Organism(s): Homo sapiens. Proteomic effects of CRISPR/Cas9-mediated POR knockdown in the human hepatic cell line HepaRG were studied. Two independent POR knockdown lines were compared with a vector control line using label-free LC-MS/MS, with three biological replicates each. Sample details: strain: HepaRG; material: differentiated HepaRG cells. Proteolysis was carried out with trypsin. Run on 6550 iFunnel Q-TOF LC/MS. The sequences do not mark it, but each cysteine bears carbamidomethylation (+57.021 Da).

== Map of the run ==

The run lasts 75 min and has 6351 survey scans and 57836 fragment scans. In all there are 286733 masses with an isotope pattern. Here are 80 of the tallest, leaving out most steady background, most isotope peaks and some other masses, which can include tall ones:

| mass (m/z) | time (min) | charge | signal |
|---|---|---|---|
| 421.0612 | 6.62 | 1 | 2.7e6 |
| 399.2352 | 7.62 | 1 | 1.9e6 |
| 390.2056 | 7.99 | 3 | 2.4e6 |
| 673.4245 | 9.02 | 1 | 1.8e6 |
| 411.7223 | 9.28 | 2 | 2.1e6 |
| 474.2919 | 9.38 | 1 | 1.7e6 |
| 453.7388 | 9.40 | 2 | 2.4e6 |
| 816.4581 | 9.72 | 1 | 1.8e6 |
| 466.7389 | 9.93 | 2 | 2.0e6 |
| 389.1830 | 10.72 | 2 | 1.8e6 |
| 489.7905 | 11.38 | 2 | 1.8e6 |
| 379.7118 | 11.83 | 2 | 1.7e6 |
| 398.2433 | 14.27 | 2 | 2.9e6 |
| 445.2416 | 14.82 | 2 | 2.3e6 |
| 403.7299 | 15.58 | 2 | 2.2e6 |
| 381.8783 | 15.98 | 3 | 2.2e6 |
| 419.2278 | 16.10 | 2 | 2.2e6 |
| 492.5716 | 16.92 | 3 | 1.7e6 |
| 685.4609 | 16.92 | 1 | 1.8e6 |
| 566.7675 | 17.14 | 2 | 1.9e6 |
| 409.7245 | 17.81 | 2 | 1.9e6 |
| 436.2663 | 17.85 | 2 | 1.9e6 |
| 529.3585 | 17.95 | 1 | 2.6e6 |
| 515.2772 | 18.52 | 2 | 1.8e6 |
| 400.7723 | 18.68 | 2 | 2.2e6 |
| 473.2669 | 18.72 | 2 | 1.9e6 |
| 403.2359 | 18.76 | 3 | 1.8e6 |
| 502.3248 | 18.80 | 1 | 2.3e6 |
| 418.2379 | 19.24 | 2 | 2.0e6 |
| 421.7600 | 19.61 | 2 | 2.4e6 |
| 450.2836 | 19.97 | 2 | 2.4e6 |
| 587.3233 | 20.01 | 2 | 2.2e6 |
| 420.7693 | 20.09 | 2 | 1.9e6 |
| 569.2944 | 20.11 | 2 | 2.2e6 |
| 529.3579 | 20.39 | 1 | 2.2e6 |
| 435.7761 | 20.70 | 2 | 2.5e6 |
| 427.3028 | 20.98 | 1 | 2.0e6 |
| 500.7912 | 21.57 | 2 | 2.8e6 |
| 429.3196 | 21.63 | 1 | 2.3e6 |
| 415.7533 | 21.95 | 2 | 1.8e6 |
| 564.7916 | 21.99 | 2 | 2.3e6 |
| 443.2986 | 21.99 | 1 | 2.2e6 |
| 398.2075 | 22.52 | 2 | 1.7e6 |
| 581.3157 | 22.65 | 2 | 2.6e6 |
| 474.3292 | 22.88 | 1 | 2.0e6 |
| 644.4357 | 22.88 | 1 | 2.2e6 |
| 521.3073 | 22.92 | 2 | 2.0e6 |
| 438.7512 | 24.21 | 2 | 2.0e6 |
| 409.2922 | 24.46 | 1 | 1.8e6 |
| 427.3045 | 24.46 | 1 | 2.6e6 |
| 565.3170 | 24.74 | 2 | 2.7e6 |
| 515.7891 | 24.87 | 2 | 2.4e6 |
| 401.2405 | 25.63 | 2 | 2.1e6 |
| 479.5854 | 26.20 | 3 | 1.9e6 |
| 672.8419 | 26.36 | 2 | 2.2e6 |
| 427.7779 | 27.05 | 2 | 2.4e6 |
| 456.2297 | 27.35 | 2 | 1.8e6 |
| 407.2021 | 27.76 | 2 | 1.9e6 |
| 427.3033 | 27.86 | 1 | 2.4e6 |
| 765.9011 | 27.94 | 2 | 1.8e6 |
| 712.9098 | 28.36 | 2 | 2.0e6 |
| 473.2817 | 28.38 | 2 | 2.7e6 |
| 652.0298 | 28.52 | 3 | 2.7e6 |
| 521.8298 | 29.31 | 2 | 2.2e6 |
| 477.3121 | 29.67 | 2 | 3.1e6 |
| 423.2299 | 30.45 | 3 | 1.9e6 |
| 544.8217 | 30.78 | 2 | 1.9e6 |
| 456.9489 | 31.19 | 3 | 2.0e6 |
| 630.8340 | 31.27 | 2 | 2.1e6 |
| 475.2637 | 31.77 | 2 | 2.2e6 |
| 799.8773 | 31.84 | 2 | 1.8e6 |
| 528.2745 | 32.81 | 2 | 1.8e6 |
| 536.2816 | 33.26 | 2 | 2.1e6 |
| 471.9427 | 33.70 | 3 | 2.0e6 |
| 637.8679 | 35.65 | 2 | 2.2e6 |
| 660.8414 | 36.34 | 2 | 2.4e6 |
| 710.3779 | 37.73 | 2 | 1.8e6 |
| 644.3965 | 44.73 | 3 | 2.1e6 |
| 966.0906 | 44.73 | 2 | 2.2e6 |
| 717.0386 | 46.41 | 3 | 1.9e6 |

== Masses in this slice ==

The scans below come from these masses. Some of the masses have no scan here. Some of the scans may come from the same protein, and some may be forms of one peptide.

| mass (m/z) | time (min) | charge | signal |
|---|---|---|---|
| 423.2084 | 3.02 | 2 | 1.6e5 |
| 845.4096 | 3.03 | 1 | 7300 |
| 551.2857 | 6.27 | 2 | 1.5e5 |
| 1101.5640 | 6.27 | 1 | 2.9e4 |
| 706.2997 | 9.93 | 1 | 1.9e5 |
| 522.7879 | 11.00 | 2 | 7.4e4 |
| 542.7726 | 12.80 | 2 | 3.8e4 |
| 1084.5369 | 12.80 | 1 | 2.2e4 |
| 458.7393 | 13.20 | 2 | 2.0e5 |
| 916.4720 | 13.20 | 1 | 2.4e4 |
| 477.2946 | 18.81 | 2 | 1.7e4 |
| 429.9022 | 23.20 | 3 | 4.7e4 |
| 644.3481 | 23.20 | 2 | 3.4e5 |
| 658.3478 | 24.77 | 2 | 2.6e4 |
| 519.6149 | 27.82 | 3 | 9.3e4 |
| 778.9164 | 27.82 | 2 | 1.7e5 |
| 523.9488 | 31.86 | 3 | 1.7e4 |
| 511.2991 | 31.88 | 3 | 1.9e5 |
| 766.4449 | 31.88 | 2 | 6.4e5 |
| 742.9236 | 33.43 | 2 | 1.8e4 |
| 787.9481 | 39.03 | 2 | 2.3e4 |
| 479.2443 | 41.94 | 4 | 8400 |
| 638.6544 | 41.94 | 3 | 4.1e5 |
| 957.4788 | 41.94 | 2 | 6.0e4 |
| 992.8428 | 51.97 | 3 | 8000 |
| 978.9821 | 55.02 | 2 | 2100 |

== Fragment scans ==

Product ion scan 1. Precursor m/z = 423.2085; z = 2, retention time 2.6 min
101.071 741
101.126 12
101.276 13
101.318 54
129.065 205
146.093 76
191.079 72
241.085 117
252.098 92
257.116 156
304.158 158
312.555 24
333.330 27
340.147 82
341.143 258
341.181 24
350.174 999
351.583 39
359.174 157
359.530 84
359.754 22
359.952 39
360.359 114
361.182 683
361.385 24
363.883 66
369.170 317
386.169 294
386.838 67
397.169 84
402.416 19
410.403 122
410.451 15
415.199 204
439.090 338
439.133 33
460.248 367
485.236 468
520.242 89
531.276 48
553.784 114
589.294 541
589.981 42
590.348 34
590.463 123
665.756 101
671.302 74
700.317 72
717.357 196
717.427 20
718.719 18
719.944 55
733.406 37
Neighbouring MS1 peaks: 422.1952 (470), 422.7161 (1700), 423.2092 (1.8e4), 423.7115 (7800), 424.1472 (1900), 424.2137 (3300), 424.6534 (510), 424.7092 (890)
Ions assigned:
m/z 304.158: y_2+ +ER
m/z 361.182: y_3+ +G
m/z 460.248: y_4+ +V
m/z 589.294: y_5+ +E
m/z 717.357: y_6+ +Q
m/z 359.174: y_6++
m/z 129.065: b_2+ +GA
m/z 386.169: b_4+ +QE
m/z 485.236: b_5+ +V
m/z 671.302: b_7+ +GE
m/z 700.317: y_6-NH3+
m/z 350.174: y_6-H2O++
m/z 101.071: a_2+
Matches: {"GAQEVGER": "firm, 99%"}
Source protein: Plectin (PLEC, Q15149)

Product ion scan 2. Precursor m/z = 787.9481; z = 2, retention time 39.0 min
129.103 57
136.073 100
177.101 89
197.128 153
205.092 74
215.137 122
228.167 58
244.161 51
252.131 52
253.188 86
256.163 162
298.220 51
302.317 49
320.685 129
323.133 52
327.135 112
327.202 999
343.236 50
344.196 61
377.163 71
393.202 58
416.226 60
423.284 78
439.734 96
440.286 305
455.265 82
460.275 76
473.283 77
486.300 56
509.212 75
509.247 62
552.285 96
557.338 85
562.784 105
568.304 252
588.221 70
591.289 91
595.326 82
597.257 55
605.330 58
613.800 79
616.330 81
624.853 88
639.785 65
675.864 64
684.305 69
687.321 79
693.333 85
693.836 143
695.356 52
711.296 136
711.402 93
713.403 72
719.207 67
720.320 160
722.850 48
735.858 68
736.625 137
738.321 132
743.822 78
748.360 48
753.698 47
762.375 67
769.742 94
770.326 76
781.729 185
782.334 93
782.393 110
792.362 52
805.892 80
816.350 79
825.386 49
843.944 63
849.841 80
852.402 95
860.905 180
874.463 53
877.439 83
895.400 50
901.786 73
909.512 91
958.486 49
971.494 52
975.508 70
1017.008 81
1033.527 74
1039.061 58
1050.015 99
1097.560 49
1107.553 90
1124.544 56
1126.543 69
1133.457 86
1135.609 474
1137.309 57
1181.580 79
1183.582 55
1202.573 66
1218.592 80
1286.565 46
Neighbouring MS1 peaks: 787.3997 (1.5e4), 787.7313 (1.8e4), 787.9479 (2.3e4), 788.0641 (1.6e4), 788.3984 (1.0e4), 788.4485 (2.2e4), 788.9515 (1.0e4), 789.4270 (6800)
Ions assigned:
m/z 486.300: y_4+
m/z 557.338: y_5+ +A
m/z 909.512: y_9+
m/z 455.265: y_9++
m/z 1135.609: y_11+ +PE
m/z 568.304: y_11++
m/z 624.853: y_12++ +L
m/z 256.163: b_2+ +[Carbamyl]-VL
m/z 327.202: b_3+ +A
m/z 440.286: b_4+ +L
m/z 616.330: y_12-NH3++
m/z 228.167: a_2+
Matches: {"[Carbamyl]-VLALPEPSPAAPTLR": "tentative, 40%"}
Source protein: Plectin (PLEC, Q15149), if the peptide is right

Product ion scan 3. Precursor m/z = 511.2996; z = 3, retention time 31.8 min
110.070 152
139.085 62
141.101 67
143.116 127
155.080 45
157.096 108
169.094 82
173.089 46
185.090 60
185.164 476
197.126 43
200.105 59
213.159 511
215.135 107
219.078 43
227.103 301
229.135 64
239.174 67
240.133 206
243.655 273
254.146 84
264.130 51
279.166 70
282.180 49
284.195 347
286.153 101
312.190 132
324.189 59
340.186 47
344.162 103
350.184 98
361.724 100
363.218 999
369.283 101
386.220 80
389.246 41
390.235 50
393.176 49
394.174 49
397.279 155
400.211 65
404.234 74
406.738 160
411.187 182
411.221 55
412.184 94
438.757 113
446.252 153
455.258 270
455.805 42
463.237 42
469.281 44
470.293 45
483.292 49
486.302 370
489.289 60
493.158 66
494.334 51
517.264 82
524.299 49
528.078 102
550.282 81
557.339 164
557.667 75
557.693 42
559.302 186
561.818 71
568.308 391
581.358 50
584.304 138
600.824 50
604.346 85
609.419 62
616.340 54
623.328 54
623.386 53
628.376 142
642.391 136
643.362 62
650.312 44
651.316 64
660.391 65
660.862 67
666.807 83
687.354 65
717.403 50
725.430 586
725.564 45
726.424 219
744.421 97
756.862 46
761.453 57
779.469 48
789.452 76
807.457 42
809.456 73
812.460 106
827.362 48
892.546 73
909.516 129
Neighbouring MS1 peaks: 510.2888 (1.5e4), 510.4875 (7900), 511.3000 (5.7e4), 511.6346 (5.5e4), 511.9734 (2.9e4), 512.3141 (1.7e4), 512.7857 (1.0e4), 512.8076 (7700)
Ions assigned:
m/z 389.246: y_3+ +TLR
m/z 486.302: y_4+ +P
m/z 243.655: y_4++
m/z 557.339: y_5+ +A
m/z 628.376: y_6+ +A
m/z 725.430: y_7+ +P
m/z 363.218: y_7++
m/z 812.460: y_8+ +S
m/z 406.738: y_8++
m/z 909.516: y_9+ +P
m/z 455.258: y_9++
m/z 568.308: y_11++ +PE
m/z 213.159: b_2+ +VL
m/z 284.195: b_3+ +A
m/z 397.279: b_4+ +L
m/z 494.334: b_5+ +P
m/z 807.457: b_8+ +EPS
m/z 469.281: y_4-NH3+
m/z 446.252: y_9-H2O++
m/z 559.302: y_11-H2O++
m/z 616.340: y_12-NH3++
m/z 789.452: b_8-H2O+
m/z 185.164: a_2+
m/z 369.283: a_4+
m/z 779.469: a_8+
m/z 157.096: internal PS-CO
m/z 185.090: internal PS
m/z 227.103: internal PE
m/z 240.133: internal PAA
m/z 282.180: internal ALP
m/z 312.190: internal PTL
m/z 340.186: internal LPE
m/z 411.187: internal PEPS
m/z 411.221: internal ALPE
Matches: {"VLALPEPSPAAPTLR": "firm, 99%"}
Source protein: Plectin (PLEC, Q15149)

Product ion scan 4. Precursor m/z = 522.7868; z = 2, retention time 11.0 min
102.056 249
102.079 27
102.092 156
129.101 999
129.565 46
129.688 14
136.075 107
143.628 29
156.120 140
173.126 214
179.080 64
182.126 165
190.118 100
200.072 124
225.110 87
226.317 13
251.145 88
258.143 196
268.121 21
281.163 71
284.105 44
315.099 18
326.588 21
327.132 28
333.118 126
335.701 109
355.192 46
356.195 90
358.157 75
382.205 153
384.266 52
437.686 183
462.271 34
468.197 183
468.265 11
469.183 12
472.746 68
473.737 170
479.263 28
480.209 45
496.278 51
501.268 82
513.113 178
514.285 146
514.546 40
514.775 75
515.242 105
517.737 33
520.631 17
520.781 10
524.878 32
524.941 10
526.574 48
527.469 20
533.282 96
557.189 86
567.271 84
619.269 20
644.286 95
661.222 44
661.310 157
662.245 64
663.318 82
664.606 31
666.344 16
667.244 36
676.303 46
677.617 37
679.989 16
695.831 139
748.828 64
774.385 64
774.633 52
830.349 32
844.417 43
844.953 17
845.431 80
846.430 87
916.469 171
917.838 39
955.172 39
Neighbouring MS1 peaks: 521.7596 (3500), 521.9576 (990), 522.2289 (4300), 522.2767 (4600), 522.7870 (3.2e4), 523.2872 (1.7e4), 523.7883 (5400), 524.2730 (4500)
Ions assigned:
m/z 661.310: y_5+
m/z 774.385: y_6+ +L
m/z 845.431: y_7+ +A
m/z 916.469: y_8+ +A
m/z 515.242: y_4-NH3+
m/z 644.286: y_5-NH3+
m/z 182.126: b_2-H2O+
m/z 496.278: b_5-NH3+
m/z 102.056: imm. E
Matches: {"KAALEEVER": "good, 90%"}
Source protein: Plectin (PLEC, Q15149)

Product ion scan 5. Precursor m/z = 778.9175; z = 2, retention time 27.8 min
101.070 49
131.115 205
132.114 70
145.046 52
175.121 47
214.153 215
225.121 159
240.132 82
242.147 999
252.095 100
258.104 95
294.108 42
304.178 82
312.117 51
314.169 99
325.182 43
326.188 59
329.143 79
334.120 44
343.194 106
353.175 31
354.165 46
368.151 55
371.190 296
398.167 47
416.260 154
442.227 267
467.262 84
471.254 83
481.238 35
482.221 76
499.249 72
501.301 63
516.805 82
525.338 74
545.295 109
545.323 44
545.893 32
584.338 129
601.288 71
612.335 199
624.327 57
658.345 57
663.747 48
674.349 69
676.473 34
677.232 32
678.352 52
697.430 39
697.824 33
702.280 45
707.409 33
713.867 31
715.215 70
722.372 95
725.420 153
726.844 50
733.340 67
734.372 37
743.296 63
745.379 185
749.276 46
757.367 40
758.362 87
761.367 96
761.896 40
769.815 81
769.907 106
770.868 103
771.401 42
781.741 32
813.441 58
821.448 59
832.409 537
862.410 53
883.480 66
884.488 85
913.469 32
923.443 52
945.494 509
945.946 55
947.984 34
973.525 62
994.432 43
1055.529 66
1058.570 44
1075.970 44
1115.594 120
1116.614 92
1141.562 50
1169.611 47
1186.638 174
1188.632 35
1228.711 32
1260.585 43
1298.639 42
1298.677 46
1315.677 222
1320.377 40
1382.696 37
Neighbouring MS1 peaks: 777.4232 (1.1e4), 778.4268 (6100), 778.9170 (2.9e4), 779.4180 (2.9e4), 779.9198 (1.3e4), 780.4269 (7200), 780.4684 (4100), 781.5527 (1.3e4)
Ions assigned:
m/z 175.121: y_1+ +R
m/z 416.260: y_3+ +LQ
m/z 545.295: y_4+ +E
m/z 674.349: y_5+ +E
m/z 745.379: y_6+ +A
m/z 832.409: y_7+ +S
m/z 945.494: y_8+ +L
m/z 1058.570: y_9+ +I
m/z 1115.594: y_10+ +G
m/z 1186.638: y_11+ +A
m/z 1315.677: y_12+ +E
m/z 658.345: y_12++
m/z 722.372: y_13++ +Q
m/z 242.147: b_2+ +LQ
m/z 371.190: b_3+ +E
m/z 442.227: b_4+ +A
m/z 499.249: b_5+ +G
m/z 612.335: b_6+ +I
m/z 725.420: b_7+ +L
m/z 883.480: b_9+ +SA
m/z 1141.562: b_11+ +EE
m/z 1382.696: b_13+ +LQ
m/z 1169.611: y_11-NH3+
m/z 1298.677: y_12-NH3+
m/z 713.867: y_13-NH3++
m/z 225.121: b_2-NH3+
m/z 353.175: b_3-H2O+
m/z 354.165: b_3-NH3+
m/z 481.238: b_5-H2O+
m/z 482.221: b_5-NH3+
m/z 707.409: b_7-H2O+
m/z 214.153: a_2+
m/z 343.194: a_3+
m/z 471.254: a_5+
m/z 584.338: a_6+
m/z 769.907: precursor-H2O++
m/z 329.143: internal QEA
m/z 101.070: imm. Q
Matches: {"LQEAGILSAEELQR": "firm, 99%"}
Source protein: Plectin (PLEC, Q15149)

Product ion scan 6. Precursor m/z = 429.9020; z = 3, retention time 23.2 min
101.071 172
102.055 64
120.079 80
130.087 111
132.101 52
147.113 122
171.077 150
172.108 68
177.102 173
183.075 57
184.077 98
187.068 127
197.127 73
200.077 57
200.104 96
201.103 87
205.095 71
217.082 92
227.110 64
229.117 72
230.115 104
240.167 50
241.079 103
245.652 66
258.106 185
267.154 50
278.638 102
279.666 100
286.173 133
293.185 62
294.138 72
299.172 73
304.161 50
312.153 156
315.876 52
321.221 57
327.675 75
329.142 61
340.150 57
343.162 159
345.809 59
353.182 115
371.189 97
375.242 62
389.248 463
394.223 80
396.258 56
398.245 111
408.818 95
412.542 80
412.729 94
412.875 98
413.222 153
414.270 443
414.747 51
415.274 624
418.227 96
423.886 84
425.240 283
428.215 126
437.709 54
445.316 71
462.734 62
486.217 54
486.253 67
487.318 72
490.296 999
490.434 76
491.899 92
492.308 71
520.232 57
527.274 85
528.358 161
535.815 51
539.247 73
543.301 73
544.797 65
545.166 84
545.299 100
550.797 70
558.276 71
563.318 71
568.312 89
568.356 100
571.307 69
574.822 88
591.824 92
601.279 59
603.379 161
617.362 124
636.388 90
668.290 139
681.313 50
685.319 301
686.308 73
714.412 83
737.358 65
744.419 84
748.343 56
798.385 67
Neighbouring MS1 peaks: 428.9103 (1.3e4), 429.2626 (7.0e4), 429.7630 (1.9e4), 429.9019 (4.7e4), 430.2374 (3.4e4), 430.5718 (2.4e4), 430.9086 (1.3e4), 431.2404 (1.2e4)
Ions assigned:
m/z 389.248: y_3+ +TLR
m/z 490.296: y_4+ +T
m/z 245.652: y_4++
m/z 603.379: y_5+ +L
m/z 544.797: y_9++
m/z 200.104: b_2+ +AQ
m/z 299.172: b_3+ +V
m/z 428.215: b_4+ +E
m/z 685.319: b_6+ +QE
m/z 798.385: b_7+ +L
m/z 293.185: y_5-H2O++
m/z 714.412: y_6-H2O+
m/z 486.253: y_8-H2O++
m/z 183.075: b_2-NH3+
m/z 539.247: b_5-NH3+
m/z 668.290: b_6-NH3+
m/z 172.108: a_2+
m/z 353.182: internal QEL-H2O
m/z 371.189: internal QEL
m/z 486.217: internal VEQE
m/z 101.071: imm. Q
m/z 102.055: imm. E
Matches: {"AQVEQELTTLR": "firm, 99%"}
Source protein: Plectin (PLEC, Q15149)

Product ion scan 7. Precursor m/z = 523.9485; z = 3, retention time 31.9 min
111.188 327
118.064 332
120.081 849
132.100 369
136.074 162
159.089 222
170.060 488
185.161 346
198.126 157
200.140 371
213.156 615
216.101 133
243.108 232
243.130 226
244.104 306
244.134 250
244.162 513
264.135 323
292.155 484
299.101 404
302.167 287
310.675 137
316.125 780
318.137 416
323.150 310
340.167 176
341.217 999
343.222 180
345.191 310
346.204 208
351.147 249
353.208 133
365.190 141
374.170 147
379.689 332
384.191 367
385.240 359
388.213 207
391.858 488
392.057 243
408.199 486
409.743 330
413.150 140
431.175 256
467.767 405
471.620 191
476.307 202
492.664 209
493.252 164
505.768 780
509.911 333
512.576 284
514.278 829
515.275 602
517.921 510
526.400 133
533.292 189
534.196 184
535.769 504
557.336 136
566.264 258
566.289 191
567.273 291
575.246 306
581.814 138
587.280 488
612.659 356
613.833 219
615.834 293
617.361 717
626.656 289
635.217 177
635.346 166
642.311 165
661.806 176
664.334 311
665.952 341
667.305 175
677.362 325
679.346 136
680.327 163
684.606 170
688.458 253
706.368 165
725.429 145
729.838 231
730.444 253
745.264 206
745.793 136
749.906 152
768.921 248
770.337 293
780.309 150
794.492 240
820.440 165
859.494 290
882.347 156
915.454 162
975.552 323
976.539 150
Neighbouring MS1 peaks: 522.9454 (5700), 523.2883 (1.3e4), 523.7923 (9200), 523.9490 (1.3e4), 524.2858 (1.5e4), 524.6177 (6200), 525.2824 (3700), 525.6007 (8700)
Ions assigned: none made
Matches: not identified

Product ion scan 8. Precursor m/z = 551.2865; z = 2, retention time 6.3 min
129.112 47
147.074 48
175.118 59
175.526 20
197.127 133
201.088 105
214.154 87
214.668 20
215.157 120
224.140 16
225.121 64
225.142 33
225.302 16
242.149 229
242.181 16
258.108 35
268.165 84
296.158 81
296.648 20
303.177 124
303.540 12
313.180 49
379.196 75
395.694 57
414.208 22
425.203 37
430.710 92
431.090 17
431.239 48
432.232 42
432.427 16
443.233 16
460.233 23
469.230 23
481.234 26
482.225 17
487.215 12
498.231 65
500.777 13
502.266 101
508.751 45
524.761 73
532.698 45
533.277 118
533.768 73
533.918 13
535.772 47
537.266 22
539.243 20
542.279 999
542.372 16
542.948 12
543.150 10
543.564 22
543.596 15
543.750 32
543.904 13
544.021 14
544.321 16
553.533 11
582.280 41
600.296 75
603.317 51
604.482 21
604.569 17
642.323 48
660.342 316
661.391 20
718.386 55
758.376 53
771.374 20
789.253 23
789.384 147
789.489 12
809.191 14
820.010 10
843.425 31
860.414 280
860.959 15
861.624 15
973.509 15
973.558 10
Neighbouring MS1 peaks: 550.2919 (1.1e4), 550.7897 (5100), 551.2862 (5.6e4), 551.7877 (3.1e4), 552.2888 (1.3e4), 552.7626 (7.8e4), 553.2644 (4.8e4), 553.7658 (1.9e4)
Ions assigned:
m/z 175.118: y_1+ +R
m/z 303.177: y_2+ +Q
m/z 431.239: y_3+ +Q
m/z 502.266: y_4+ +A
m/z 603.317: y_5+ +T
m/z 660.342: y_6+ +G
m/z 789.384: y_7+ +E
m/z 860.414: y_8+ +A
m/z 430.710: y_8++
m/z 973.509: y_9+ +L
m/z 242.149: b_2+ +QL
m/z 600.296: b_6+
m/z 414.208: y_3-NH3+
m/z 642.323: y_6-H2O+
m/z 771.374: y_7-H2O+
m/z 224.140: b_2-H2O+
m/z 225.121: b_2-NH3+
m/z 296.158: b_3-NH3+
m/z 425.203: b_4-NH3+
m/z 481.234: b_5-H2O+
m/z 482.225: b_5-NH3+
m/z 582.280: b_6-H2O+
m/z 214.154: a_2+
m/z 542.279: precursor-H2O++
m/z 201.088: internal AE
m/z 258.108: internal AEG
m/z 129.112: imm. R
Matches: {"QLAEGTAQQR": "firm, 99%"}
Source protein: Plectin (PLEC, Q15149)

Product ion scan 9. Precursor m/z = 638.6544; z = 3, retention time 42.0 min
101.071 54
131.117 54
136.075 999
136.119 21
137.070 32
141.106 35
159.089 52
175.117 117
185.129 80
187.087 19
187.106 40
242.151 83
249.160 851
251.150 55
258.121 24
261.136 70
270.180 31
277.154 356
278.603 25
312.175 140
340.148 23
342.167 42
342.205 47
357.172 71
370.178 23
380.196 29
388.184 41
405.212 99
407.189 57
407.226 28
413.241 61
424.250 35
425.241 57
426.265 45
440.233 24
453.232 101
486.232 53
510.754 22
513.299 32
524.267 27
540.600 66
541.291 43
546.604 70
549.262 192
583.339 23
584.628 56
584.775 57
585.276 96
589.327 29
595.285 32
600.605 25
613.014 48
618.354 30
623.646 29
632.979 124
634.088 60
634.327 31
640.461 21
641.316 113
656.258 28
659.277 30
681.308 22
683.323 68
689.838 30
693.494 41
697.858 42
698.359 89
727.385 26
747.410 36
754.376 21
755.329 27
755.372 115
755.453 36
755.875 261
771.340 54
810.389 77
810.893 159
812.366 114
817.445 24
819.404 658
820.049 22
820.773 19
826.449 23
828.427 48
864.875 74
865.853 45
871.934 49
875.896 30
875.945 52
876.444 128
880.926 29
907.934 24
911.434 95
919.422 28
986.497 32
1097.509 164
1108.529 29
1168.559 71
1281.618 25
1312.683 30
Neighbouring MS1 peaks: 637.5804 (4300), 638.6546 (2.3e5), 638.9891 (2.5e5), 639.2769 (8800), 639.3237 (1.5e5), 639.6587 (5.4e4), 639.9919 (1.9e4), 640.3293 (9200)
Ions assigned:
m/z 175.117: y_1+ +R
m/z 312.175: y_2+ +H
m/z 440.233: y_3+ +Q
m/z 683.323: y_5+ +EN
m/z 342.167: y_5++
m/z 812.366: y_6+ +E
m/z 911.434: y_7+ +V
m/z 1097.509: y_8+ +W
m/z 549.262: y_8++
m/z 1168.559: y_9+ +A
m/z 584.775: y_9++
m/z 1281.618: y_10+ +L
m/z 641.316: y_10++
m/z 697.858: y_11++ +L
m/z 755.372: y_12++ +D
m/z 819.404: y_13++ +Q
m/z 546.604: y_13+++
m/z 875.945: y_14++ +L
m/z 277.154: b_2+ +YL
m/z 405.212: b_3+ +Q
m/z 817.445: b_7+
m/z 810.389: y_13-H2O++
m/z 810.893: y_13-NH3++
m/z 388.184: b_3-NH3+
m/z 986.497: b_8-NH3+
m/z 249.160: a_2+
m/z 632.979: precursor-NH3+++
m/z 185.129: internal LA
m/z 242.151: internal LQ
m/z 258.121: internal AW
m/z 413.241: internal DLLA
m/z 486.232: internal AWVE
m/z 101.071: imm. Q
m/z 136.075: imm. Y
m/z 159.089: imm. W
Matches: {"YLQDLLAWVEENQHR": "firm, 99%"}
Source protein: Plectin (PLEC, Q15149)

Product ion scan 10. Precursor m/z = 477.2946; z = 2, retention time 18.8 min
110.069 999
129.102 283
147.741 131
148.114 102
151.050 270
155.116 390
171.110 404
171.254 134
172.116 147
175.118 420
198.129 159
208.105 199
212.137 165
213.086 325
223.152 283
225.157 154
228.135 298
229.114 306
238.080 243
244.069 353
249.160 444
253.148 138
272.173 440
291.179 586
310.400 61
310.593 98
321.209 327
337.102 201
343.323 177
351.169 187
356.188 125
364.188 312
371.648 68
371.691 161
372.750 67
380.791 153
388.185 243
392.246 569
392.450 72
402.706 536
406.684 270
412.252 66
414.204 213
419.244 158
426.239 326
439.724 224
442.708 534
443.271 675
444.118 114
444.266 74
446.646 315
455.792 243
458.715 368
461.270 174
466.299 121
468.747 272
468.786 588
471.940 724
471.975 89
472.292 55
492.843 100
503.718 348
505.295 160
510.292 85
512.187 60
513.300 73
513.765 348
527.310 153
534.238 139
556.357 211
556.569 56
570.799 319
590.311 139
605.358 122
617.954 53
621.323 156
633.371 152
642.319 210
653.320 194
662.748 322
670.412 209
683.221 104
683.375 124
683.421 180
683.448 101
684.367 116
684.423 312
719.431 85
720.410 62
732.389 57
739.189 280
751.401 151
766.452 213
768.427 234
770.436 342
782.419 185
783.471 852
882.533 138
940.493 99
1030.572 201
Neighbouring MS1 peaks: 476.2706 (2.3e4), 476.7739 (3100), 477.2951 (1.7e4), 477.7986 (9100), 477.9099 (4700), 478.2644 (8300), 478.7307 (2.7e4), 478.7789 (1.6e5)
Ions assigned:
m/z 175.118: y_1+ +R
m/z 272.173: y_2+ +P
m/z 443.271: y_3+ +K[Carbamyl]
m/z 556.357: y_4+ +L
m/z 684.423: y_5+ +Q
m/z 783.471: y_6+ +V
m/z 392.246: y_6++
m/z 171.110: b_2+ +AV
m/z 426.239: y_3-NH3+
m/z 766.452: y_6-NH3+
m/z 468.786: precursor-NH3++
Matches: {"AVVQLK[Carbamyl]PR": "good, 90%"}
Source protein: Plectin (PLEC, Q15149)

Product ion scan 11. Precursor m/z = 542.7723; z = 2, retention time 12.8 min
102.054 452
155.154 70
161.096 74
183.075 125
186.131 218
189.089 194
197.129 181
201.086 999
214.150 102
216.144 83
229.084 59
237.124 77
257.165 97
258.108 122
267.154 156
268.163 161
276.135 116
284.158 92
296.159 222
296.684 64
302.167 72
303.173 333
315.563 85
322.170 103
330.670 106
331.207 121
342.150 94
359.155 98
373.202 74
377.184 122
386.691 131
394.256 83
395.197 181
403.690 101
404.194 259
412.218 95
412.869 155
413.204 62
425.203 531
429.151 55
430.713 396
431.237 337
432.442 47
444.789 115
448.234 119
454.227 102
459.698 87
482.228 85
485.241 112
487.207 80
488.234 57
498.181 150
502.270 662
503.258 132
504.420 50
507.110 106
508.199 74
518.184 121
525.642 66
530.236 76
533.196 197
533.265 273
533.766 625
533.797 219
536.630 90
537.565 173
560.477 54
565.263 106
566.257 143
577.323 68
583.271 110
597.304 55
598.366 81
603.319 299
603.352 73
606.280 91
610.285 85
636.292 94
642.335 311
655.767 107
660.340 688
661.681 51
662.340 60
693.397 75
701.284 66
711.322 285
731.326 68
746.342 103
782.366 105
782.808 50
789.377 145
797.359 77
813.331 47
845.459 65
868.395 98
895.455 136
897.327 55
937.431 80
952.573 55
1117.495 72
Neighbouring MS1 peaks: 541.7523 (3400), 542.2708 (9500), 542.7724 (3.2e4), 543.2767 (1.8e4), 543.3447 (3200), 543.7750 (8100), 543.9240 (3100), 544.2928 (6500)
Against scan 8, the neutral mass is about 17.03 Da lighter. Recurring here: that scan's y_2+, y_3+, y_4+, y_5+, y_6+, y_7+ and y_8++. Shifted by that mass: that scan's b_6+ to 583.271.
Ions assigned:
m/z 303.173: y_2+ +QR
m/z 431.237: y_3+ +Q
m/z 502.270: y_4+ +A
m/z 603.319: y_5+ +T
m/z 302.167: y_5++
m/z 660.340: y_6+ +G
m/z 330.670: y_6++
m/z 789.377: y_7+ +E
m/z 395.197: y_7++
m/z 430.713: y_8++ +A
m/z 296.159: b_3+ +[Gln->pyro-Glu]-QLA
m/z 425.203: b_4+ +E
m/z 482.228: b_5+ +G
m/z 583.271: b_6+ +T
m/z 782.366: b_8+ +AQ
m/z 485.241: y_4-NH3+
m/z 642.335: y_6-H2O+
m/z 565.263: b_6-H2O+
m/z 636.292: b_7-H2O+
m/z 197.129: a_2+
m/z 268.163: a_3+
m/z 454.227: a_5+
m/z 533.766: precursor-H2O++
m/z 258.108: internal AEG
m/z 359.155: internal AEGT
m/z 102.054: imm. E
Matches: {"[Gln->pyro-Glu]-QLAEGTAQQR": "firm, 99%"}
Source protein: Plectin (PLEC, Q15149)

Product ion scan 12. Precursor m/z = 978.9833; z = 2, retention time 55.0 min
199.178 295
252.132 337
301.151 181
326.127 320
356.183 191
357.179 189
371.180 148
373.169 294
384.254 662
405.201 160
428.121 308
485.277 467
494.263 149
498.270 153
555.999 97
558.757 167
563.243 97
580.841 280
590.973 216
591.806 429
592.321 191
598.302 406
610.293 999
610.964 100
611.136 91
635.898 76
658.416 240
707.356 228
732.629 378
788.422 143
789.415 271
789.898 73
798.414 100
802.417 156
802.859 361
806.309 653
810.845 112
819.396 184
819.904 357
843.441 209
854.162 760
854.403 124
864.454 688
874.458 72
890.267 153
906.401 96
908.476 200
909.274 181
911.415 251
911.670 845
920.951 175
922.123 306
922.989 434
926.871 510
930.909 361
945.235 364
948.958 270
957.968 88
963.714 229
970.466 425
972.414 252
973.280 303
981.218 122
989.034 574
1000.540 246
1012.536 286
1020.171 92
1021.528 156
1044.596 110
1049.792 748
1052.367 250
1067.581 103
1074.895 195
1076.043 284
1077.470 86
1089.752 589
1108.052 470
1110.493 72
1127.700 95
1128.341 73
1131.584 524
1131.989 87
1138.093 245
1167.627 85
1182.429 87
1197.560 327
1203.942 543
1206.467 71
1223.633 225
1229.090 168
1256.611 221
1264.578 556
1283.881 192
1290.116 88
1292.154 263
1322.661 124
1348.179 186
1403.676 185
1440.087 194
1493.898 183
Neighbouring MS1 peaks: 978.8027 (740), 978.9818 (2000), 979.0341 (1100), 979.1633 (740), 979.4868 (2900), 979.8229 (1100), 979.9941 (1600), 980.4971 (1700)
Ions assigned: none made
Matches: unassigned

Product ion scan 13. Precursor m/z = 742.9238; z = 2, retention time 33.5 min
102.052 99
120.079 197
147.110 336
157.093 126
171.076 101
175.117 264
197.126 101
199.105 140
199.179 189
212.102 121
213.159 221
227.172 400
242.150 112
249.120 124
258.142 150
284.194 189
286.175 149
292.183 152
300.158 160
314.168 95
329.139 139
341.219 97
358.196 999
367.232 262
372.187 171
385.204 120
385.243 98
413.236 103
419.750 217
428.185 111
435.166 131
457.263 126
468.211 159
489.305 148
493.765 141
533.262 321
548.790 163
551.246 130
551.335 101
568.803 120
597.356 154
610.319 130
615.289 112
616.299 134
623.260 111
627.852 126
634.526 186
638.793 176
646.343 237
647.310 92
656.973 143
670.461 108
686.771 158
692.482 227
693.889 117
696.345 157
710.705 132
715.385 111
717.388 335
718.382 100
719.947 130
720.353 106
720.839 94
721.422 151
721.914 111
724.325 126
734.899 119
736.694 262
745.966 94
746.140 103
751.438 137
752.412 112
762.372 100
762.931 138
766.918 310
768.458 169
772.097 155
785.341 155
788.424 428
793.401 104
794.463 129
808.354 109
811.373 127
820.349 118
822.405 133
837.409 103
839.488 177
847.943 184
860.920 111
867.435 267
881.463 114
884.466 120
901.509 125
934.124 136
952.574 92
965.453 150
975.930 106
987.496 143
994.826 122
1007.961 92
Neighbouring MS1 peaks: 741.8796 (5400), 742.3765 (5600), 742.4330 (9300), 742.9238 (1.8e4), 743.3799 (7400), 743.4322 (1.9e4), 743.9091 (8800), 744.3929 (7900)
Ions assigned:
m/z 175.117: y_1+ +R
m/z 533.262: y_5+
m/z 646.343: y_6+ +I
m/z 717.388: y_7+ +A
m/z 788.424: y_8+ +A
m/z 901.509: y_9+ +L
m/z 213.159: b_2+ +VL
m/z 284.194: b_3+ +A
m/z 413.236: b_4+ +E
m/z 768.458: b_7+ +K[Carbamyl]LA
m/z 839.488: b_8+ +A
m/z 952.574: b_9+ +I
m/z 884.466: y_9-NH3+
m/z 627.852: y_12-H2O++
m/z 751.438: b_7-NH3+
m/z 385.243: a_4+
Matches: {"VLAEK[Carbamyl]LAAIGEATR": "good, 90%"}
Source protein: Plectin (PLEC, Q15149)

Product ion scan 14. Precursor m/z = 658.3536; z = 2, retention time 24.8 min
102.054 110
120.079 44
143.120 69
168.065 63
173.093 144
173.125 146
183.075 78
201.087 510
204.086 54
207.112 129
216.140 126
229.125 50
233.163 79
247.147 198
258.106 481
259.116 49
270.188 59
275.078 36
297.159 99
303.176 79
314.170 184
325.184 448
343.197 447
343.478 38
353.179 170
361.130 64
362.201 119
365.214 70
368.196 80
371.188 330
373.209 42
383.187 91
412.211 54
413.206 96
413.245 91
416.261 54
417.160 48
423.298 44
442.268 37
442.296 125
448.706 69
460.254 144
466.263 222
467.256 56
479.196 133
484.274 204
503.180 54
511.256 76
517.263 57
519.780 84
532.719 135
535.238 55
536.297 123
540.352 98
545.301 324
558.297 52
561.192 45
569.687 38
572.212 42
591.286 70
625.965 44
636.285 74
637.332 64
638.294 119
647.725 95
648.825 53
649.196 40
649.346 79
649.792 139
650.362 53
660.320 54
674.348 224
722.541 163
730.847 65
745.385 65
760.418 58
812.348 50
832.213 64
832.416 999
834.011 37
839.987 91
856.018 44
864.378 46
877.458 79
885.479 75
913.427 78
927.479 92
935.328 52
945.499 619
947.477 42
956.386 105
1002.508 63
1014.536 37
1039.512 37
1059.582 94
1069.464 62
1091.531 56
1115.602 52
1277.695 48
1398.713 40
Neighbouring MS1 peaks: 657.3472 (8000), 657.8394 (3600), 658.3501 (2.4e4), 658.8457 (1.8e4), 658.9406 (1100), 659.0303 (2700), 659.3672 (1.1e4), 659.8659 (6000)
Compared with scan 5, the neutral mass is about 241.13 Da lighter. The peaks in common include scan 5's y_3+, y_4+, y_5+, y_6+, y_7+, y_8+ and y_10+.
Ions assigned:
m/z 303.176: y_2+ +QR
m/z 416.261: y_3+ +L
m/z 545.301: y_4+ +E
m/z 674.348: y_5+ +E
m/z 745.385: y_6+ +A
m/z 832.416: y_7+ +S
m/z 945.499: y_8+ +L
m/z 1115.602: y_10+ +GI
m/z 558.297: y_10++
m/z 201.087: b_2+ +EA
m/z 258.106: b_3+ +G
m/z 371.188: b_4+ +I
m/z 484.274: b_5+ +L
m/z 927.479: y_8-H2O+
m/z 183.075: b_2-H2O+
m/z 353.179: b_4-H2O+
m/z 466.263: b_5-H2O+
m/z 102.054: a_1+
m/z 173.093: a_2+
m/z 343.197: a_4+
m/z 649.346: precursor-H2O++
m/z 417.160: internal SAEE
Matches: {"EAGILSAEELQR": "good, 90%"}
Source protein: Plectin (PLEC, Q15149)

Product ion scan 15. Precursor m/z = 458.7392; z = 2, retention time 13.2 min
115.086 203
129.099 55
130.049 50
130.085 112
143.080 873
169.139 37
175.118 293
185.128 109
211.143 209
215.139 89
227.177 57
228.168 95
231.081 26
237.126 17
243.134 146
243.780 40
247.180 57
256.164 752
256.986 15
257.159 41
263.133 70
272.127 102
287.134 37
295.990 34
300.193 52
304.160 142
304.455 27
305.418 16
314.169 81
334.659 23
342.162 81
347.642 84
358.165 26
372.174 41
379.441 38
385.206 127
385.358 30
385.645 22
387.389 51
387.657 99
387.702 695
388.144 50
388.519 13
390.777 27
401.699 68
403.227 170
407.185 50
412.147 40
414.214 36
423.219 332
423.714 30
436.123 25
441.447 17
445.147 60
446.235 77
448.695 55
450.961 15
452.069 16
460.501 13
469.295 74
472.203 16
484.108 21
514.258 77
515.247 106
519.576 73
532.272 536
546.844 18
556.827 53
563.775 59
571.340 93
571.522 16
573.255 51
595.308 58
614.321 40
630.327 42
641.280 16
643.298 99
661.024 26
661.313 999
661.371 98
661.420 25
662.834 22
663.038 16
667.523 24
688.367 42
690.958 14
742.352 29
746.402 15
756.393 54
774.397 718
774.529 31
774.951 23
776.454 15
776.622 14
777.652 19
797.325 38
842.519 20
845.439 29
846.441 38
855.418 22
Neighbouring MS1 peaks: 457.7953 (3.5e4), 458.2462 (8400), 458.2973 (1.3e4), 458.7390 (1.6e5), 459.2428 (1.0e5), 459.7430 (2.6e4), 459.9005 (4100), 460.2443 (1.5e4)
Relative to scan 4, this peptide measures about 128.10 Da lighter. The peaks in common include scan 4's y_5+, y_6+ and y_7+.
Ions assigned:
m/z 175.118: y_1+ +R
m/z 304.160: y_2+ +E
m/z 403.227: y_3+ +V
m/z 532.272: y_4+ +E
m/z 661.313: y_5+ +E
m/z 774.397: y_6+ +L
m/z 387.702: y_6++
m/z 845.439: y_7+ +A
m/z 423.219: y_7++
m/z 143.080: b_2+ +AA
m/z 256.164: b_3+ +L
m/z 385.206: b_4+ +E
m/z 742.352: b_7+ +EVE
m/z 287.134: y_2-NH3+
m/z 514.258: y_4-H2O+
m/z 515.247: y_4-NH3+
m/z 643.298: y_5-H2O+
m/z 756.393: y_6-H2O+
m/z 414.214: y_7-H2O++
m/z 595.308: b_6-H2O+
m/z 115.086: a_2+
m/z 228.168: a_3+
m/z 185.128: internal AL
m/z 215.139: internal LE-CO
m/z 243.134: internal LE
m/z 314.169: internal ALE
m/z 372.174: internal LEE
Matches: {"AALEEVER": "firm, 99%"}
Source protein: Plectin (PLEC, Q15149)

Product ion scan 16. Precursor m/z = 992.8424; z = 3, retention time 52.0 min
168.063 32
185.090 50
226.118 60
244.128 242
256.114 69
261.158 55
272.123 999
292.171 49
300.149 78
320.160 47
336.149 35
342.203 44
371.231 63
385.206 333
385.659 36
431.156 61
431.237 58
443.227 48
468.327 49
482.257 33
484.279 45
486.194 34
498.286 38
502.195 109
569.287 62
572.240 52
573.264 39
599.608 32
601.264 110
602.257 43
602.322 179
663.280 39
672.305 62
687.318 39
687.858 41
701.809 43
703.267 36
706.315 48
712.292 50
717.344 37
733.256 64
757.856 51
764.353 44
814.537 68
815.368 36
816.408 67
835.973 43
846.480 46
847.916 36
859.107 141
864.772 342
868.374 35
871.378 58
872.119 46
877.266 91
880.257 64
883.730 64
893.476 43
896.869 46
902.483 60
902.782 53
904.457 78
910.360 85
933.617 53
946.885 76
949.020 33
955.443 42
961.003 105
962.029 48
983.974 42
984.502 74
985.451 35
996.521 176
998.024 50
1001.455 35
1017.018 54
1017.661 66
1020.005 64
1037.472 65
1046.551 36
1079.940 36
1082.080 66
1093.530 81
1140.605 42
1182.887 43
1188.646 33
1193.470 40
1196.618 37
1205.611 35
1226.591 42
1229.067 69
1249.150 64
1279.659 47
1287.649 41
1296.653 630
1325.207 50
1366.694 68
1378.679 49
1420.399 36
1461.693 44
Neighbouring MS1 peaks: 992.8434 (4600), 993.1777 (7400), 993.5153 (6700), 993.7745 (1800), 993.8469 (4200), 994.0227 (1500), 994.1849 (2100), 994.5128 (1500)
Ions assigned:
m/z 602.322: y_6+
m/z 717.344: y_7+ +D
m/z 1366.694: y_14+
m/z 847.916: y_17++ +EAQ
m/z 904.457: y_18++ +L
m/z 961.003: y_19++ +L
m/z 996.521: y_20++ +A
m/z 1296.653: y_26++
m/z 864.772: y_26+++
m/z 272.123: b_2+ +[Carbamyl]-DL
m/z 385.206: b_3+ +L
m/z 482.257: b_4+ +P
m/z 569.287: b_5+ +S
m/z 815.368: b_7+ +DM
m/z 985.451: b_9+ +AV
m/z 1287.649: y_26-H2O++
m/z 868.374: b_8-H2O+
m/z 244.128: a_2+
m/z 431.156: internal PSDM
m/z 502.195: internal PSDMA
m/z 601.264: internal PSDMAV
Matches: {"[Carbamyl]-DLLPSDMAVALLEAQAGTGHIIDPATSAR": "tentative, 40%"}
Source protein: Plectin (PLEC, Q15149), if the peptide is right

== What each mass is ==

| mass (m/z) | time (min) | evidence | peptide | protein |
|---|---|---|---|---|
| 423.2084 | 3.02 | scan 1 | GAQEVGER | PLEC |
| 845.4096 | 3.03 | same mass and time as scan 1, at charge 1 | GAQEVGER | PLEC |
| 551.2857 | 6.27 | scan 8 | QLAEGTAQQR | PLEC |
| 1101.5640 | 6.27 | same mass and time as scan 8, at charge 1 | QLAEGTAQQR | PLEC |
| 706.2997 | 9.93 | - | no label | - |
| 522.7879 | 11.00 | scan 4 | KAALEEVER | PLEC |
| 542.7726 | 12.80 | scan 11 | [Gln->pyro-Glu]-QLAEGTAQQR | PLEC |
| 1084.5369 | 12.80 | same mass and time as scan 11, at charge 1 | [Gln->pyro-Glu]-QLAEGTAQQR | PLEC |
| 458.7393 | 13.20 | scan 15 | AALEEVER | PLEC |
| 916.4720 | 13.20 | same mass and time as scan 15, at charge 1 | AALEEVER | PLEC |
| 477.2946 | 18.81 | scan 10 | AVVQLK[Carbamyl]PR | PLEC |
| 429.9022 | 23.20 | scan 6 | AQVEQELTTLR | PLEC |
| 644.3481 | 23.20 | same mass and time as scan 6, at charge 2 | AQVEQELTTLR | PLEC |
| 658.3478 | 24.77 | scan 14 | EAGILSAEELQR | PLEC |
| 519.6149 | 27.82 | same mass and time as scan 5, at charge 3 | LQEAGILSAEELQR | PLEC |
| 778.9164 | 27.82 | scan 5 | LQEAGILSAEELQR | PLEC |
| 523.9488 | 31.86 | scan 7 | no label | - |
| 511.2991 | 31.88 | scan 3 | VLALPEPSPAAPTLR | PLEC |
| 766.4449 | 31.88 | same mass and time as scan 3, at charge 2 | VLALPEPSPAAPTLR | PLEC |
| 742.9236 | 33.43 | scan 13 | VLAEK[Carbamyl]LAAIGEATR | PLEC |
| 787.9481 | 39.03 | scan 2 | [Carbamyl]-VLALPEPSPAAPTLR (only a guess) | PLEC, if the peptide is right |
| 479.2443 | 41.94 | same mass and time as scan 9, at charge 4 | YLQDLLAWVEENQHR | PLEC |
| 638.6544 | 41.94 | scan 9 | YLQDLLAWVEENQHR | PLEC |
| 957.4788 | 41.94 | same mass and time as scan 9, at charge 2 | YLQDLLAWVEENQHR | PLEC |
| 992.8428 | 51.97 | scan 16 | [Carbamyl]-DLLPSDMAVALLEAQAGTGHIIDPATSAR (only a guess) | PLEC, if the peptide is right |
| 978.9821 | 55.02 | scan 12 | no label | - |

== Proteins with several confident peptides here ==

- Scans 1, 3, 4, 5, 6, 8, 9, 10, 11, 13, 14 and 15: 11 peptides of Plectin (PLEC, Q15149). These scans cover residues 661-675, 927-934, 1187-1201, 1292-1299, 1836-1845, 1971-1984, 2142-2150, 2319-2329 and 2795-2808 of its 4684 residues. Scans 2 and 16 may belong here too.